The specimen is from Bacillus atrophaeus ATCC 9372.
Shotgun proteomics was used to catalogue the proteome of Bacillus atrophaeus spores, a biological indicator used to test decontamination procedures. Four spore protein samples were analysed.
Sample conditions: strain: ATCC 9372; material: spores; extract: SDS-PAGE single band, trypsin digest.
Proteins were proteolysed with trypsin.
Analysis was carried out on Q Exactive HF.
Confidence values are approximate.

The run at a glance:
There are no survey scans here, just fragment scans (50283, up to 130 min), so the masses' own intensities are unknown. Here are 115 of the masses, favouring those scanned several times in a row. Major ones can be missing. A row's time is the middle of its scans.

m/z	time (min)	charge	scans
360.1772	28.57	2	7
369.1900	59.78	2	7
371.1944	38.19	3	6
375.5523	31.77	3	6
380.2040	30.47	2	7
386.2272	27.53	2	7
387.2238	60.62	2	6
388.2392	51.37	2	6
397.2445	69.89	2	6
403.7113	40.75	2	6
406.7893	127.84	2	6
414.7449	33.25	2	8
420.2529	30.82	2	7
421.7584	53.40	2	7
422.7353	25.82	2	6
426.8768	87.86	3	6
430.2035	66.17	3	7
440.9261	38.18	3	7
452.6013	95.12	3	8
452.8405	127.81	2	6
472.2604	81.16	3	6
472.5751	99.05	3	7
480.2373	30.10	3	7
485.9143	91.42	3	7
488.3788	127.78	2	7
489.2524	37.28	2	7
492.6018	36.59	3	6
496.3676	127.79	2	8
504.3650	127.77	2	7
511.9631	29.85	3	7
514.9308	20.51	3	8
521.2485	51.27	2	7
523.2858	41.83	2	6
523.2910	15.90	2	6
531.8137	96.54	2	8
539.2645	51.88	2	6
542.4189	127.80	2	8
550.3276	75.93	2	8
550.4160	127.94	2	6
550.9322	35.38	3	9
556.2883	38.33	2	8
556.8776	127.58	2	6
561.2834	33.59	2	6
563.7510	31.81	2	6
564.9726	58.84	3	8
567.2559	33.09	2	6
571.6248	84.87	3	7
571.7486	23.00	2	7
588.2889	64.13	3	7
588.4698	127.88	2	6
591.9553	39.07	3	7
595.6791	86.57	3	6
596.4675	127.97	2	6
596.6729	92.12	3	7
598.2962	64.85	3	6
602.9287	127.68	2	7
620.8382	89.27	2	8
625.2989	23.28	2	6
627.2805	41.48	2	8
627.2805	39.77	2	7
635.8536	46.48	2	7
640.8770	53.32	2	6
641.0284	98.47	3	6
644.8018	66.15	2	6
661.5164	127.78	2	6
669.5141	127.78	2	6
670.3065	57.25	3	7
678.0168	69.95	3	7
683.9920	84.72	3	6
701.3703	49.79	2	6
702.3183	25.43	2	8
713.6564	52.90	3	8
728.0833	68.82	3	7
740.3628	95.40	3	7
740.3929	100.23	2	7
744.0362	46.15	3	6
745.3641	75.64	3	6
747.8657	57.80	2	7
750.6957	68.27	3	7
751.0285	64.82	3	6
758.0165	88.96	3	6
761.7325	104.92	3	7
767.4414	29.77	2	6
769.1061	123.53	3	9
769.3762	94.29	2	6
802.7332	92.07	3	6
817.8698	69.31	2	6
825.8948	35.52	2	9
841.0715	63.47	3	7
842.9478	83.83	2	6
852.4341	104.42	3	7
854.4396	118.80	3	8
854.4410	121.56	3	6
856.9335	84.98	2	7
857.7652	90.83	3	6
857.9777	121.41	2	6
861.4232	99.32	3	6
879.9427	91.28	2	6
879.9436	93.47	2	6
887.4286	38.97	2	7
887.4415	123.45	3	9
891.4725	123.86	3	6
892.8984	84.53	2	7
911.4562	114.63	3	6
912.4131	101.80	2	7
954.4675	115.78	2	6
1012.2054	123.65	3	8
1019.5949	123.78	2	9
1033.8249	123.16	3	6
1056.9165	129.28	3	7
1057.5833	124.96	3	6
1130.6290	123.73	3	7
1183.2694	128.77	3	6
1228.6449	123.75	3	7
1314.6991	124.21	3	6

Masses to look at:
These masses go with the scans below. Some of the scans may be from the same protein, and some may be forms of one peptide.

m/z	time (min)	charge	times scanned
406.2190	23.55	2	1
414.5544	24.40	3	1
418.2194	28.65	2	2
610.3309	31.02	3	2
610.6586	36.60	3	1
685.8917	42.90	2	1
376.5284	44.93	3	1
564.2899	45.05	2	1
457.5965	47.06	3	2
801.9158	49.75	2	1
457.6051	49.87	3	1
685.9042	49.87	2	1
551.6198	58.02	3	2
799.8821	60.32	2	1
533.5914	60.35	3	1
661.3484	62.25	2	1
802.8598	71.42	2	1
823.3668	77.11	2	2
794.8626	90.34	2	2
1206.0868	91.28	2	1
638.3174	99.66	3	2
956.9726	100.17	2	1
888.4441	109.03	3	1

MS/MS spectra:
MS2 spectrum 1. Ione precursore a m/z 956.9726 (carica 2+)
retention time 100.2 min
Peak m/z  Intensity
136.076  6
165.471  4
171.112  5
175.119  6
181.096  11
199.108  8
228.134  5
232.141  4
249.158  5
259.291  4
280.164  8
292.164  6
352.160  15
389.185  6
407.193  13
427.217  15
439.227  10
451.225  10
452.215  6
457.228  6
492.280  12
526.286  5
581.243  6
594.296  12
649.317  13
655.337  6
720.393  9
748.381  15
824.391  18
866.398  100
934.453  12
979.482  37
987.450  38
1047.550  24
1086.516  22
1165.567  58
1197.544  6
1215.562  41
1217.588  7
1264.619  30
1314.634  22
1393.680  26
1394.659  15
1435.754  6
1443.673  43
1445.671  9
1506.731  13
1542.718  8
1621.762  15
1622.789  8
Putative IDs: {"KYDIEVWIPSQDTYR": "confident"}
What each peak is:
y1	175.119
y3	439.227
y7	866.398
y8	979.482
y9	1165.567
y10	1264.619
y11	1393.680
y12	1506.731
y13	1621.762
b2	292.164
b3	407.193
b5	649.317
b6	748.381
b7	934.453
b8	1047.550
b3-H2O	389.185
a6	720.393
internal DIEV	457.228
Imm-Y	136.076
Further peaks fit a co-eluting peptide: GNPTVEVEVYTESGAFGR (2+), giving y2 232.141, y6 594.296, y8 824.391, y9 987.450, y10 1086.516, y11 1215.562, y12 1314.634, y13 1443.673

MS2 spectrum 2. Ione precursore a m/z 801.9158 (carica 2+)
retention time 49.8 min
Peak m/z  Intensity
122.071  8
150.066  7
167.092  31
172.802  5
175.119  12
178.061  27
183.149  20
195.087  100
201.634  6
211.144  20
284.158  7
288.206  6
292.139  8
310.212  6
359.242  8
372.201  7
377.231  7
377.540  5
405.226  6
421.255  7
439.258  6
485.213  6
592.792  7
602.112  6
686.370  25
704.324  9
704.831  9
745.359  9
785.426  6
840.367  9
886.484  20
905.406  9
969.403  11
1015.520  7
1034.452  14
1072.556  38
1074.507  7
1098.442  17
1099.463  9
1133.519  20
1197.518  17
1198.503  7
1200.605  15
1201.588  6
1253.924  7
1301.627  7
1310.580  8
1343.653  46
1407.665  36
Putative IDs: {"ISTTQGETVHQVFR": "confident"}
What each peak is:
y1	175.119
y3	421.255
y5	686.370
y6	785.426
y7	886.484
y8	1015.520
y9	1072.556
y10	1200.605
y11	1301.627
y13(2+)	745.359
b3-H2O	284.158
Further peaks fit a co-eluting peptide: GHPIVEEAGFENM(ox)R (2+), giving b2 195.087, b3 292.139, y7 840.367, y8 969.403, y9 1098.442, y10 1197.518

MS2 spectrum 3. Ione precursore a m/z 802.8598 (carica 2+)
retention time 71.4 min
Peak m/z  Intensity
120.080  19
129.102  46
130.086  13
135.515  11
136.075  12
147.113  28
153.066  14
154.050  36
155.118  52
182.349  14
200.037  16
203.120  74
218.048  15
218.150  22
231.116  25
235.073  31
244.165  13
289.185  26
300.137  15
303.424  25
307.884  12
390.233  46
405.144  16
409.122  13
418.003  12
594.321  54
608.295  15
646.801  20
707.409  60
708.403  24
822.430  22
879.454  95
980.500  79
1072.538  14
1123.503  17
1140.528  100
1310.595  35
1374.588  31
Putative IDs: {"VMSM(ox)C(cam)TGDLGFTAAK": "confident"}
What each peak is:
y1	147.113
y2	218.150
y3	289.185
y4	390.233
y6	594.321
y7	707.409
y8	822.430
y9	879.454
y10	980.500
y11	1140.528
y13	1374.588
b2	231.116
y1-H2O	129.102
y1-NH3	130.086
y11-NH3	1123.503
y13-CH4SO	1310.595
b3-H2O	300.137
a2	203.120
internal SM(ox)	235.073
internal M(ox)C(cam)T	409.122
Imm-F	120.080

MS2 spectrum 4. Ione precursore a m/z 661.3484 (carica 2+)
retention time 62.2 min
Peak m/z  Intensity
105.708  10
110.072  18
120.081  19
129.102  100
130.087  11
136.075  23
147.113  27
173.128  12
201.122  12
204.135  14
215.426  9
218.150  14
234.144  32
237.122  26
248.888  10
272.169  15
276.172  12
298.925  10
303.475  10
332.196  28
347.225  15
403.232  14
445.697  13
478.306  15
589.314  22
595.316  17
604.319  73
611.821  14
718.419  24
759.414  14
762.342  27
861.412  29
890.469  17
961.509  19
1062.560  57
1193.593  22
Putative IDs: {"KMTAGDSFVIPR": "confident"}
What each peak is:
y2	272.169
y6	718.419
y8	890.469
y9	961.509
y10	1062.560
y11	1193.593
Imm-F	120.081

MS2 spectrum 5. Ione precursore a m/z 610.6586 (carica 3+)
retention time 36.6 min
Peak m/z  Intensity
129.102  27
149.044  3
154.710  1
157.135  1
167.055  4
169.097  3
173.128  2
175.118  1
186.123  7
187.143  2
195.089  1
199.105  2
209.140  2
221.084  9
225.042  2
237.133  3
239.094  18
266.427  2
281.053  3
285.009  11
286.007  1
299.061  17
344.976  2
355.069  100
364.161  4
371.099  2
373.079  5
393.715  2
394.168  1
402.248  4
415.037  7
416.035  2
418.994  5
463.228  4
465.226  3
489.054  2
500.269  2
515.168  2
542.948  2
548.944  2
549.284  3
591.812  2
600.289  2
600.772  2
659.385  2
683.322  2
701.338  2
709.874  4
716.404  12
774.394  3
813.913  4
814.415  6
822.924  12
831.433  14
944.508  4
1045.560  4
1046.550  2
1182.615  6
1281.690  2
Putative IDs: {"GKPEHVHTLN(deam)GSGLAVGR": "confident"}
What each peak is:
y1	175.118
y4	402.248
y7	659.385
y8	716.404
y9	831.433
y10	944.508
y11	1045.560
y12	1182.615
y12(2+)	591.812
y13	1281.690
y14(2+)	709.874
y15(2+)	774.394
y16(2+)	822.924
b2	186.123
b5	549.284
b9(2+)	500.269
y9-NH3	814.415
y16-H2O(2+)	813.913
b2-NH3	169.097
internal PEH	364.161
internal PEHV	463.228
internal PEHVH	600.289
internal PEHVHT	701.338

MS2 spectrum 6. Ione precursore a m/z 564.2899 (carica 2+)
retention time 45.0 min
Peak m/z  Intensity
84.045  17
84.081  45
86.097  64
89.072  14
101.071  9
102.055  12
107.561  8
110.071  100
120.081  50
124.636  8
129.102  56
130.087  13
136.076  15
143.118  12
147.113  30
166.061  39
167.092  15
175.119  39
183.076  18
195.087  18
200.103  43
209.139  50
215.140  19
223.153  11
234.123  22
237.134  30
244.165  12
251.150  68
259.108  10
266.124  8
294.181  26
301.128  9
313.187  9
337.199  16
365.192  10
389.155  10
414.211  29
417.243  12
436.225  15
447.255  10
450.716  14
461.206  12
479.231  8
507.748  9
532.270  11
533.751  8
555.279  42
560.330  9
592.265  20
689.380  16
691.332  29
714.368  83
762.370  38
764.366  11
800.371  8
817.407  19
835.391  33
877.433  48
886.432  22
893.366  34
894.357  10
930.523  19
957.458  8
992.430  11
Putative IDs: {"IHYPQQWR": "probable"}
What each peak is:
y1	175.119
y5	714.368
y6	877.433
y7(2+)	507.748
b2	251.150
b3	414.211
a2	223.153
Imm-Q-NH3	84.045
Imm-L/I	86.097
Imm-Q	101.071
Imm-H	110.071
Imm-Y	136.076
Further peaks fit a co-eluting peptide: HVDMDDLER (2+), giving b2 237.134, y3 417.243, y4 532.270, y7 893.366, y8 992.430

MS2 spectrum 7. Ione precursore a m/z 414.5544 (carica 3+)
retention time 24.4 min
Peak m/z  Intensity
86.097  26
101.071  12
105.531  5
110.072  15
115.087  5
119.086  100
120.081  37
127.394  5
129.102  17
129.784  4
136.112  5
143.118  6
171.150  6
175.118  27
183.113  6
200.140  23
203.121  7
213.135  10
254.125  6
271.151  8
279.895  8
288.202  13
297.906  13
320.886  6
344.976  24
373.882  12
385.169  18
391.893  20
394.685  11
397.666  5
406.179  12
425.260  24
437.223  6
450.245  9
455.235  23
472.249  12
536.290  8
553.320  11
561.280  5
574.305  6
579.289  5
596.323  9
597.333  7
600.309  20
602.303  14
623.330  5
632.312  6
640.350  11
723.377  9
Putative IDs: {"NRPSFSQHLR": "confident"}
What each peak is:
y1	175.118
y2	288.202
y3	425.260
y3(2+)	213.135
y4	553.320
y5	640.350
b2	271.151
b4	455.235
b5	602.303
y4-NH3	536.290
y5-NH3	623.330
b2-NH3	254.125
b4-H2O	437.223
a5	574.305
Imm-L/I	86.097
Imm-Q	101.071
Imm-H	110.072
Imm-F	120.081

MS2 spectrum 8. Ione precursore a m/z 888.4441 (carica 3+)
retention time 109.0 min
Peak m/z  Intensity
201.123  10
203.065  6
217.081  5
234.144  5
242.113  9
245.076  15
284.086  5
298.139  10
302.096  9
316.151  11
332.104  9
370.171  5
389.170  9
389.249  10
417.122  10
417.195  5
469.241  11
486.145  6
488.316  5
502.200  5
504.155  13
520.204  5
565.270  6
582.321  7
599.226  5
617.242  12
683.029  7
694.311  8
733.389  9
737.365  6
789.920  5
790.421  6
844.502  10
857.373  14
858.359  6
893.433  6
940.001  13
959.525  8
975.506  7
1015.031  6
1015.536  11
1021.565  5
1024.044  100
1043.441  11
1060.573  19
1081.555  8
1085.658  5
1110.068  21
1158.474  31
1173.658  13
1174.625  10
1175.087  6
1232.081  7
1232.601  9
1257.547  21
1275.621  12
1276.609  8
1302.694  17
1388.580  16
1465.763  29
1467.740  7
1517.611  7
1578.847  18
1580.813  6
Putative IDs: {"ISDEGDPASNVIYELTDNNKVTIR": "confident"}
What each peak is:
y3	389.249
y4	488.316
y7	844.502
y8	959.525
y9	1060.573
y10	1173.658
y11	1302.694
y12	1465.763
y12(2+)	733.389
y13	1578.847
y13(2+)	789.920
y16(2+)	940.001
y17(2+)	975.506
y18(2+)	1024.044
y19(2+)	1081.555
y20(2+)	1110.068
y23(2+)	1275.621
b2	201.123
b3	316.151
b6	617.242
y18-H2O(2+)	1015.031
y18-NH3(2+)	1015.536
b3-H2O	298.139
b6-H2O	599.226
internal SD	203.065
internal TD	217.081
internal DE	245.076
internal DEG-H2O	284.086
internal DEG	302.096
internal PASN	370.171
internal DEGD	417.122
internal PASNV	469.241
internal PASNVI	582.321
y13(2+)+i	790.421
Further peaks fit a co-eluting peptide: TSAEMVDWYEEMASK (2+), giving y2 234.144, b5 520.204, y6 694.311, y7 857.373, y9 1158.474, y10 1257.547, y11 1388.580

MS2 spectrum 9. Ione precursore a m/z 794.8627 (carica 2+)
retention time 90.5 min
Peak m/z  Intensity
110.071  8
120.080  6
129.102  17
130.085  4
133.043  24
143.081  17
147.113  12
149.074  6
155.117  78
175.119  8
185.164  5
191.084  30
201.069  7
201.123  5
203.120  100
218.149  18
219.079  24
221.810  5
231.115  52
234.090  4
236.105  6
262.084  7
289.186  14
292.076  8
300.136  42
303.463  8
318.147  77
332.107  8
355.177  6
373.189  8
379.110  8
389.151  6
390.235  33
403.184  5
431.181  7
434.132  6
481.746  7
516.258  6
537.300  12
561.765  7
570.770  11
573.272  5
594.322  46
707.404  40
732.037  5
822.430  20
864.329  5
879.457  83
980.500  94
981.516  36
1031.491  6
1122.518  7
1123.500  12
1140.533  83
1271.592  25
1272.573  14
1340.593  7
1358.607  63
Against scan 3, this peptide measures about 15.99 Da lighter. The peaks in common include that scan's y3, y4, y6, y7, y8, y9, y10 and y11. Shifted by that mass: scan 3's y13 to 1358.607.
Putative IDs: {"VMSMC(cam)TGDLGFTAAK": "confident"}
What each peak is:
y1	147.113
y2	218.149
y3	289.186
y4	390.235
y5	537.300
y6	594.322
y7	707.404
y8	822.430
y9	879.457
y10	980.500
y11	1140.533
y11(2+)	570.770
y13	1358.607
b2	231.115
b3	318.147
y1-H2O	129.102
y1-NH3	130.085
y2-NH3	201.123
y10-H2O(2+)	481.746
y11-H2O	1122.518
y11-NH3	1123.500
y11-H2O(2+)	561.765
y13-H2O	1340.593
b3-H2O	300.136
b4-H2O	431.181
a2	203.120
internal AA	143.081
internal MS-CO	191.084
internal MS-H2O	201.069
internal MS	219.079
internal C(cam)T-CO	234.090
internal C(cam)T	262.084
internal MC(cam)	292.076
internal SMC(cam)	379.110
internal C(cam)TGD	434.132
Imm-F	120.080
Imm-C(cam)	133.043

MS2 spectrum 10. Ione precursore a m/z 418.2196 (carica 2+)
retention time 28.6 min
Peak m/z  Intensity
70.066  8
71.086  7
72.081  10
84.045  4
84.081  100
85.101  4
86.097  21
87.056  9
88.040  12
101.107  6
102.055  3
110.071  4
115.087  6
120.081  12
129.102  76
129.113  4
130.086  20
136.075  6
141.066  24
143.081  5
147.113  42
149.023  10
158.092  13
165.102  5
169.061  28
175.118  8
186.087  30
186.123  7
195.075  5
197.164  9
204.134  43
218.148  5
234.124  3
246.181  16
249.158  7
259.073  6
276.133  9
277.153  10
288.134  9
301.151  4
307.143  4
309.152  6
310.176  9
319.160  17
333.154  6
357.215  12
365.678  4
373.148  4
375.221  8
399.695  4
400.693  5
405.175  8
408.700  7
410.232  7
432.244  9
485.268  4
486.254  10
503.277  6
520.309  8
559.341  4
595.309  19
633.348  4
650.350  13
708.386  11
Putative IDs: {"ANFQEVK": "confident"}
What each peak is:
y1	147.113
y2	246.181
y3	375.221
y4	503.277
y5	650.350
b2	186.087
b3	333.154
y1-H2O	129.102
y1-NH3	130.086
y3-H2O	357.215
y4-H2O	485.268
y4-NH3	486.254
b2-NH3	169.061
a2	158.092
internal FQE	405.175
Imm-V	72.081
Imm-E-H2O	84.045
Imm-K-NH3	84.081
Imm-N	87.056
Imm-K	101.107
Imm-E	102.055
Imm-F	120.081
Further peaks fit a co-eluting peptide: KLYIDGK (2+), giving y2 204.134, y3 319.160, y4 432.244, y5 595.309, y6 708.386

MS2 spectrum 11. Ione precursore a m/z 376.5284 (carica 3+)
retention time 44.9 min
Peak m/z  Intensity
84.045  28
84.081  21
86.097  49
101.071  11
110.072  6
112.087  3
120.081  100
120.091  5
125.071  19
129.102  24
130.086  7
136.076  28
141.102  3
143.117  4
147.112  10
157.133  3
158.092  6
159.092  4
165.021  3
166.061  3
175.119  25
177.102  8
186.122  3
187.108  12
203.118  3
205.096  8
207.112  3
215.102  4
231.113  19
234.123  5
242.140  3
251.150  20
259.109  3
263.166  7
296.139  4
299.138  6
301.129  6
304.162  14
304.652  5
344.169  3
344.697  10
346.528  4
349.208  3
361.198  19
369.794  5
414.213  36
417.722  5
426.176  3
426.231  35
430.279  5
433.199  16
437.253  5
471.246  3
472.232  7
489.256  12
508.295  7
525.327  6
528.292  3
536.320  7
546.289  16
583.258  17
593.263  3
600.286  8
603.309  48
Same neutral mass as scan 6, at another charge and at about the same time. Recurring here: that scan's b2, b3 and y1.
Putative IDs: {"IHYPQQWR": "probable"}
What each peak is:
y1	175.119
y2	361.198
y3	489.256
b2	251.150
b3	414.213
y1-NH3	158.092
y2-NH3	344.169
y3-H2O	471.246
y3-NH3	472.232
y4-NH3	600.286
Imm-Q-NH3	84.045
Imm-L/I	86.097
Imm-Q	101.071
Imm-H	110.072
Imm-R-NH3	112.087
Imm-Y	136.076
Imm-W	159.092

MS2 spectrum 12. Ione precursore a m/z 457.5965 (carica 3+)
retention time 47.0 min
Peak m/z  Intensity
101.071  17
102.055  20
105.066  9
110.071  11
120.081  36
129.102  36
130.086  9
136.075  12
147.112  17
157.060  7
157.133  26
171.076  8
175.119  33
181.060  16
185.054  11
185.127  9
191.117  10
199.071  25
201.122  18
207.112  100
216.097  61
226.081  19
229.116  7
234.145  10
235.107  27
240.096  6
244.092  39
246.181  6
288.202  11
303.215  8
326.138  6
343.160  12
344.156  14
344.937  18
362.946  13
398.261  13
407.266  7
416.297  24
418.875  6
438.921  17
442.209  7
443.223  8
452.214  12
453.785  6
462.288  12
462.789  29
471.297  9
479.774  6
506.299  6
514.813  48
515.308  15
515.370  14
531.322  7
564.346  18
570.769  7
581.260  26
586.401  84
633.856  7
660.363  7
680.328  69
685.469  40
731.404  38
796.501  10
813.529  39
Putative IDs: {"NEVSQQVAVLKR": "confident"}
What each peak is:
y1	175.119
y2	303.215
y3	416.297
y4	515.370
y5	586.401
y6	685.469
y7	813.529
y7(2+)	407.266
y8(2+)	471.297
y9(2+)	514.813
y10(2+)	564.346
b2	244.092
b3	343.160
y7-NH3	796.501
y9-NH3(2+)	506.299
b2-H2O	226.081
a2	216.097
internal SQQ	344.156
internal VSQQ	443.223
Imm-Q	101.071
Imm-E	102.055

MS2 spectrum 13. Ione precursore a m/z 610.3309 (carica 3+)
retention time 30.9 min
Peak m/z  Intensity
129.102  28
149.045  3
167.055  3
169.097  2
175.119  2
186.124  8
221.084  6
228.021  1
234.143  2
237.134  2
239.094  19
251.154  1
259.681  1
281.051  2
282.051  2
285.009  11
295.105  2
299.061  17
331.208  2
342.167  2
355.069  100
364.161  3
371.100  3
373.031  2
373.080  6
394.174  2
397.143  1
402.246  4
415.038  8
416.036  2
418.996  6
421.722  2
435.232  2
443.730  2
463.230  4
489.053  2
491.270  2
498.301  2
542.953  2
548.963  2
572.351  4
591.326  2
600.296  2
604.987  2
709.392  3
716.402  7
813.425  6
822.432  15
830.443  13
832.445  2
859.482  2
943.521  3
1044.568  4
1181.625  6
Against scan 5, this peptide measures about 0.98 Da lighter. Shared peaks include that scan's b2, y1, y4 and y8. Moved by the same mass, divided by the ion's charge: that scan's y9 to 830.443, y10 to 943.521, y11 to 1044.568, y12 to 1181.625, y12(2+) to 591.326.
Putative IDs: {"GKPEHVHTLNGSGLAVGR": "confident"}
What each peak is:
y1	175.119
y3	331.208
y4	402.246
y6	572.351
y8	716.402
y9	830.443
y10	943.521
y11	1044.568
y12	1181.625
y12(2+)	591.326
y14(2+)	709.392
y16(2+)	822.432
b2	186.124
b8(2+)	443.730
y5-NH3	498.301
y9-NH3	813.425
b2-NH3	169.097
b9-H2O(2+)	491.270
internal PEH	364.161
internal PEHV	463.230

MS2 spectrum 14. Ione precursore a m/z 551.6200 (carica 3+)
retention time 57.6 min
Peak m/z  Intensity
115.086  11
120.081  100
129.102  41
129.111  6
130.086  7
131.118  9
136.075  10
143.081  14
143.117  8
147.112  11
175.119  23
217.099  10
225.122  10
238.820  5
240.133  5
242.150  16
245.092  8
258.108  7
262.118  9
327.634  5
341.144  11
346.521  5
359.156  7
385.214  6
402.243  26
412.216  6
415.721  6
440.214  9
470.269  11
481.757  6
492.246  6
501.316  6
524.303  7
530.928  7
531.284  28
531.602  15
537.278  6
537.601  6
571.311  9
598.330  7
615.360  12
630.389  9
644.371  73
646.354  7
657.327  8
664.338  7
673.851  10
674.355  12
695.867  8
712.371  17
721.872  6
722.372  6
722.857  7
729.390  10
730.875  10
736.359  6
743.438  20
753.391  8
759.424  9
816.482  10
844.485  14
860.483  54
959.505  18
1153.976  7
Putative IDs: no peptide assigned

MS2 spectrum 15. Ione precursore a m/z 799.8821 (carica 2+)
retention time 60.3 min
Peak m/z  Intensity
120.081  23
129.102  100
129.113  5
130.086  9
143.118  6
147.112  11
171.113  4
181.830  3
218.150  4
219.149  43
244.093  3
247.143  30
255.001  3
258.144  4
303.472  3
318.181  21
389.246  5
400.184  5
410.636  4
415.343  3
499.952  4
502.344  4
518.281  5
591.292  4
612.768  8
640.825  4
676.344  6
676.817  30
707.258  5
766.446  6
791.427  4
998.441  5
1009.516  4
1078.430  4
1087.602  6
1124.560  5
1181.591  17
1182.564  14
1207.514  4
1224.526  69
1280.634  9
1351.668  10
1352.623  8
Putative IDs: {"FVKPEDSYDELEK": "confident"}
What each peak is:
y1	147.112
y3	389.246
y4	518.281
y8	998.441
y10	1224.526
y10(2+)	612.768
y11	1352.623
y11(2+)	676.817
b2	247.143
y1-H2O	129.102
y1-NH3	130.086
y2-H2O	258.144
y10-NH3	1207.514
a2	219.149
Imm-F	120.081

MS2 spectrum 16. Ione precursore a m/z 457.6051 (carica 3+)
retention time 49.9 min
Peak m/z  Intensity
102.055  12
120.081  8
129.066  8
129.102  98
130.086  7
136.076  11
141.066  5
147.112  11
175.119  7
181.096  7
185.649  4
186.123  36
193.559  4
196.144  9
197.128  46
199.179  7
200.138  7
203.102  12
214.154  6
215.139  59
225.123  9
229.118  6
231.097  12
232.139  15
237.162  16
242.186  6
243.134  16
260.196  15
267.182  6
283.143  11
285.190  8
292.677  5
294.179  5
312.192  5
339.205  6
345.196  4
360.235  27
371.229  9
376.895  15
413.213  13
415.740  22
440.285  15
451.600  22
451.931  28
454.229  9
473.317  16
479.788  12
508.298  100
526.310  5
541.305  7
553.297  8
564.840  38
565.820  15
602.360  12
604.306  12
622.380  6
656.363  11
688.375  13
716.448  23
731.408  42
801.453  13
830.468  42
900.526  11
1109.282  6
Putative IDs: {"ELIGKVEELKGR": "confident"}
What each peak is:
y1	175.119
y2	232.139
y3	360.235
y4	473.317
y4(2+)	237.162
y5	602.360
y6	731.408
y7	830.468
y7(2+)	415.740
y8(2+)	479.788
y9(2+)	508.298
y10(2+)	564.840
y10(3+)	376.895
b2	243.134
y5-H2O(2+)	292.677
b2-H2O	225.123
b6-NH3(2+)	312.192
a1	102.055
a2	215.139
precursor-H2O(3+)	451.600
precursor-NH3(3+)	451.931
internal GK	186.123
internal VE	229.118
internal LK	242.186
internal GKV	285.190
internal ELK	371.229
Further peaks fit a co-eluting peptide: QITEVLFKHEK (3+), giving y1 147.112, y3 413.213, y4 541.305, y5 688.375, y7 900.526

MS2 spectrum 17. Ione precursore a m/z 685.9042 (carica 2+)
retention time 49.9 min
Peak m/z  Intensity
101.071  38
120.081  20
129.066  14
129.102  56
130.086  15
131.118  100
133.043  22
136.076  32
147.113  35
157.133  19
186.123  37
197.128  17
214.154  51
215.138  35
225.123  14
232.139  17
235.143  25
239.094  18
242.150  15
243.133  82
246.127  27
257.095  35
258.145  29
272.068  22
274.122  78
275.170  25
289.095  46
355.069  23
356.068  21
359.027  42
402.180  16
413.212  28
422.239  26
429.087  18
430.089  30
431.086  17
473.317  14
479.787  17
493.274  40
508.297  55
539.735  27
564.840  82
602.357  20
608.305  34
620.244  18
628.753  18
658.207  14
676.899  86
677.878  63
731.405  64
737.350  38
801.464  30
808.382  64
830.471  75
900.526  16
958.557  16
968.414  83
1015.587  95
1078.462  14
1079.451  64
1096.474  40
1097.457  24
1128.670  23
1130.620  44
Same neutral mass as scan 16, at another charge and at about the same time. Recurring here: that scan's y2, y4, y5, y6, y7, y8(2+), y9(2+) and y10(2+).
Putative IDs: {"ELIGKVEELKGR": "confident"}
What each peak is:
y2	232.139
y4	473.317
y5	602.357
y6	731.405
y7	830.471
y8	958.557
y8(2+)	479.787
y9	1015.587
y9(2+)	508.297
y10	1128.670
y10(2+)	564.840
b2	243.133
b2-H2O	225.123
a2	215.138
precursor-H2O(2+)	676.899
Further peaks fit a co-eluting peptide: LC(cam)QC(cam)AEDAFQK (2+), giving y1 147.113, b2 274.122, y2 275.170, b3 402.180, y3 422.239, y4 493.274, y5 608.305, y6 737.350, y7 808.382, y8 968.414, y9 1096.474

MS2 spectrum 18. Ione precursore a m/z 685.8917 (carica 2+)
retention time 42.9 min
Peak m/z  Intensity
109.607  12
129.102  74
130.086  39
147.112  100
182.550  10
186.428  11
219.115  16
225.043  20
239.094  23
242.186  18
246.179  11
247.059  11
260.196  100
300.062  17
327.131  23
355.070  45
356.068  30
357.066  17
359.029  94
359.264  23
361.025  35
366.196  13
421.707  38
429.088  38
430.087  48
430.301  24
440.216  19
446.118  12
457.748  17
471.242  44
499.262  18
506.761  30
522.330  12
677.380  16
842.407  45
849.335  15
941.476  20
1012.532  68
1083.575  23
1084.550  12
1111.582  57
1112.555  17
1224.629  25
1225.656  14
Putative IDs: {"RNEVSQQVAVLK": "confident"}
What each peak is:
y1	147.112
y2	260.196
y3	359.264
y4	430.301
b4	499.262
b7	842.407
b7(2+)	421.707
b8	941.476
b8(2+)	471.242
b9(2+)	506.761
b10	1111.582
y1-H2O	129.102
y1-NH3	130.086
y2-H2O	242.186
precursor-NH3(2+)	677.380

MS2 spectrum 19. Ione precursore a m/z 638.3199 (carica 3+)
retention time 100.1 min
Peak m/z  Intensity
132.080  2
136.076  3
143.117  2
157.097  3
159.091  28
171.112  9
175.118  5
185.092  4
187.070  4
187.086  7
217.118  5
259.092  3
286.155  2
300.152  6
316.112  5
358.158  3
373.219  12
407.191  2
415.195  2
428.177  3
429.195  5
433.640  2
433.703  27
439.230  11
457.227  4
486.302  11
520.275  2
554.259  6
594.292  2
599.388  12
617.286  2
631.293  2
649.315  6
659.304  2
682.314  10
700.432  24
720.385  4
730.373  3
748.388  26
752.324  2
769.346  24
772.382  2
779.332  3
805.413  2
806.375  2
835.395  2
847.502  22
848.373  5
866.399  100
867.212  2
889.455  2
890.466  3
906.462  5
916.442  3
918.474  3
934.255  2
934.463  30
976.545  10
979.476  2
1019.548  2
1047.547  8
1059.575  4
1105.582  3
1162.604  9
Same neutral mass as scan 1, at another charge and at about the same time. The peaks in common include that scan's b5, b6, b7, b8, y1, y3, y7 and y8.
Putative IDs: {"KYDIEVWIPSQDTYR": "confident"}
What each peak is:
y1	175.118
y3	439.230
y4	554.259
y5	682.314
y6	769.346
y7	866.399
y7(2+)	433.703
y8	979.476
b3	407.191
b4	520.275
b5	649.315
b6	748.388
b7	934.463
b8	1047.547
y6-NH3	752.324
b6-H2O	730.373
b7-H2O	916.442
a8	1019.548
internal PS-CO	157.097
internal PS	185.092
internal VW	286.155
internal DIE	358.158
internal EVW	415.195
internal PSQD	428.177
internal DIEV	457.227
Imm-Y	136.076
Imm-W	159.091

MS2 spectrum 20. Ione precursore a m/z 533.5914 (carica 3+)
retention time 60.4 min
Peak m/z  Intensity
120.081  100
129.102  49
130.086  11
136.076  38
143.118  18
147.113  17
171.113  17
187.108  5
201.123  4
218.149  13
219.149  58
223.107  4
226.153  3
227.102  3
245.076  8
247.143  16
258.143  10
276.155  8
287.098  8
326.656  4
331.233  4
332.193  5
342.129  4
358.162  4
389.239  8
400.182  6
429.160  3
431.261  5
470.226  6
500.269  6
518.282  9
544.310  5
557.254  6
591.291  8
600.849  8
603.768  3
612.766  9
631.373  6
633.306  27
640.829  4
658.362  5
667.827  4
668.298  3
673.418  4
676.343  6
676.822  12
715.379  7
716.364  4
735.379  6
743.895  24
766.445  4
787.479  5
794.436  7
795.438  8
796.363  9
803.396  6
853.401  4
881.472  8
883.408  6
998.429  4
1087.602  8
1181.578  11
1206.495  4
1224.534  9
Same neutral mass as scan 15, in a different charge state and at about the same time. Recurring here: scan 15's b2, y1, y3, y4, y8, y10, y10(2+) and y11(2+).
Putative IDs: {"FVKPEDSYDELEK": "confident"}
What each peak is:
y1	147.113
y2	276.155
y3	389.239
y4	518.282
y5	633.306
y6	796.363
y7	883.408
y8	998.429
y10	1224.534
y10(2+)	612.766
y11(2+)	676.822
b2	247.143
b6	716.364
b7	803.396
y1-H2O	129.102
y1-NH3	130.086
y2-H2O	258.143
y4-H2O	500.269
y10-H2O	1206.495
y10-H2O(2+)	603.768
y11-NH3(2+)	668.298
a2	219.149
internal KP	226.153
internal PE	227.102
internal ED	245.076
internal PED	342.129
internal DEL	358.162
internal PEDS	429.160
internal KPED	470.226
Imm-F	120.081
Imm-Y	136.076
Further peaks fit a co-eluting peptide: EGKGSQTLYSIVGQK (3+), giving y3 332.193, y4 431.261, y6 631.373, y7 794.436

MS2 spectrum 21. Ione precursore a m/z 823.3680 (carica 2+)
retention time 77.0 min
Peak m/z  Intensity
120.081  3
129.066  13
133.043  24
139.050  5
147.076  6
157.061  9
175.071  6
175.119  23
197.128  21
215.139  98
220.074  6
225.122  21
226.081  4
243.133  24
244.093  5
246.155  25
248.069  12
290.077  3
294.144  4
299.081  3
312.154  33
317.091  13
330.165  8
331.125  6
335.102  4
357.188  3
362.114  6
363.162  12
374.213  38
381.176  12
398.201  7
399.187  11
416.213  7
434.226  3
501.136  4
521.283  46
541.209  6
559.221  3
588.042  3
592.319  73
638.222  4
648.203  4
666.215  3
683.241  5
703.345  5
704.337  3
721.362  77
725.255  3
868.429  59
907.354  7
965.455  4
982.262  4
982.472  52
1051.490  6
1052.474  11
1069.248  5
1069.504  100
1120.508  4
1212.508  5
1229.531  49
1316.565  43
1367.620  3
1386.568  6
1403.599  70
Putative IDs: {"EISSC(cam)SNFEAFQAR": "confident"}
What each peak is:
y1	175.119
y2	246.155
y3	374.213
y4	521.283
y5	592.319
y6	721.362
y7	868.429
y8	982.472
y9	1069.504
y10	1229.531
y11	1316.565
y12	1403.599
b2	243.133
b3	330.165
y3-NH3	357.188
y6-H2O	703.345
y6-NH3	704.337
y9-H2O	1051.490
y9-NH3	1052.474
y10-NH3	1212.508
y12-NH3	1386.568
b2-H2O	225.122
b3-H2O	312.154
b4-H2O	399.187
b5-H2O	559.221
b8-H2O	907.354
a2	215.139
internal SS-CO	147.076
internal SS-H2O	157.061
internal SS	175.071
internal SC(cam)-CO	220.074
internal SC(cam)	248.069
internal SSC(cam)-H2O	317.091
internal SSC(cam)	335.102
internal C(cam)SN	362.114
Imm-F	120.081
Imm-C(cam)	133.043

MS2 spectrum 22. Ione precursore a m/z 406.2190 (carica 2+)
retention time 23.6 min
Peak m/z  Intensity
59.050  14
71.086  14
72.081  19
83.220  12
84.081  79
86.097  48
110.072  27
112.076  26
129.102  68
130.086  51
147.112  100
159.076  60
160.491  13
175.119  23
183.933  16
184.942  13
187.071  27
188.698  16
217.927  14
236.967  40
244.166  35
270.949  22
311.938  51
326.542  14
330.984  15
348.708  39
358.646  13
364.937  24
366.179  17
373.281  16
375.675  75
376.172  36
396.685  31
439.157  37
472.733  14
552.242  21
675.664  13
Putative IDs: {"DADHIIK": "confident"}
What each peak is:
y1	147.112
y3	373.281
y6(2+)	348.708
b2	187.071
b4	439.157
b5	552.242
y1-H2O	129.102
y1-NH3	130.086
a2	159.076
internal DHI	366.179
Imm-K-NH3	84.081
Imm-L/I	86.097
Imm-H	110.072

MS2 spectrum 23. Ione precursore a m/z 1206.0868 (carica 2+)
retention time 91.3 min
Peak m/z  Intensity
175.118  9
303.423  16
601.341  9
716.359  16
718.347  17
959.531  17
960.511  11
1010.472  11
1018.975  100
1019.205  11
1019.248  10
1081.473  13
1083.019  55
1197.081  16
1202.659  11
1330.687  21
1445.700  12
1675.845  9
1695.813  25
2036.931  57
Against scan 20, this peptide measures about 812.41 Da heavier. Recurring here: scan 20's b6. Moved by the same mass: that scan's y1 to 959.531 (y8 here), y4 to 1330.687 (y11 here), y5 to 1445.700 (y12 here), y7 to 1695.813 (y14 here), y10 to 2036.931 (y17 here).
Putative IDs: {"FVKPEDSYDELEKLTNQAER": "confident"}
What each peak is:
y1	175.118
y6	718.347
y8	959.531
y11	1330.687
y12	1445.700
y14	1695.813
y17	2036.931
y18(2+)	1083.019
b5	601.341
b6	716.359
b9	1081.473
b17(2+)	1018.975
b14-H2O	1675.845
b17-NH3(2+)	1010.472
precursor-H2O(2+)	1197.081

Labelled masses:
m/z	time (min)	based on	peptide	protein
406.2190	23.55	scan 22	DADHIIK	serS
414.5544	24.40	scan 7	NRPSFSQHLR	GerA germination receptor protein (A0ABM5M118)
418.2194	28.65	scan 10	ANFQEVK	serS
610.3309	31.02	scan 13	GKPEHVHTLNGSGLAVGR	serS
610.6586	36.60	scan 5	GKPEHVHTLN(deam)GSGLAVGR	serS
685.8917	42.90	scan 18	RNEVSQQVAVLK	serS
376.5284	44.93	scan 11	IHYPQQWR	GerA germination receptor protein (A0ABM5M118)
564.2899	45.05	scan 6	IHYPQQWR	GerA germination receptor protein (A0ABM5M118)
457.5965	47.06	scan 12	NEVSQQVAVLKR	serS
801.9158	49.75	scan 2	ISTTQGETVHQVFR	GerA germination receptor protein (A0ABM5M118)
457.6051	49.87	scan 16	ELIGKVEELKGR	serS
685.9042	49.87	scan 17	ELIGKVEELKGR	serS
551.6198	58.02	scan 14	not assigned	-
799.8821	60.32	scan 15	FVKPEDSYDELEK	serS
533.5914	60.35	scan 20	FVKPEDSYDELEK	serS
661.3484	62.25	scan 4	KMTAGDSFVIPR	GerA germination receptor protein (A0ABM5M118)
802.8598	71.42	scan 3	VMSM(ox)C(cam)TGDLGFTAAK	serS
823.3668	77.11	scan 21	EISSC(cam)SNFEAFQAR	serS
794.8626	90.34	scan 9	VMSMC(cam)TGDLGFTAAK	serS
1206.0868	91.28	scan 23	FVKPEDSYDELEKLTNQAER	serS
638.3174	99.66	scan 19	KYDIEVWIPSQDTYR	serS
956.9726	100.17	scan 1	KYDIEVWIPSQDTYR	serS
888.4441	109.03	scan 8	ISDEGDPASNVIYELTDNNKVTIR	GerA germination receptor protein (A0ABM5M118)

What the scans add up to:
- Scans 1, 3, 5, 9, 10, 12, 13, 15, 16, 17, 18, 19, 20, 21, 22 and 23: 11 peptides of Serine--tRNA ligase (serS, A0ABM5M3A6). These scans cover residues 9-15, 40-64, 68-74, 289-308, 319-362 and 374-391 of its 425 residues.
- Scans 2, 4, 6, 7, 8 and 11: 5 peptides of GerA germination receptor protein (BATR1942_14455, A0ABM5M118). These scans cover residues 69-82, 88-97, 144-167, 180-191 and 332-339 of its 372 residues.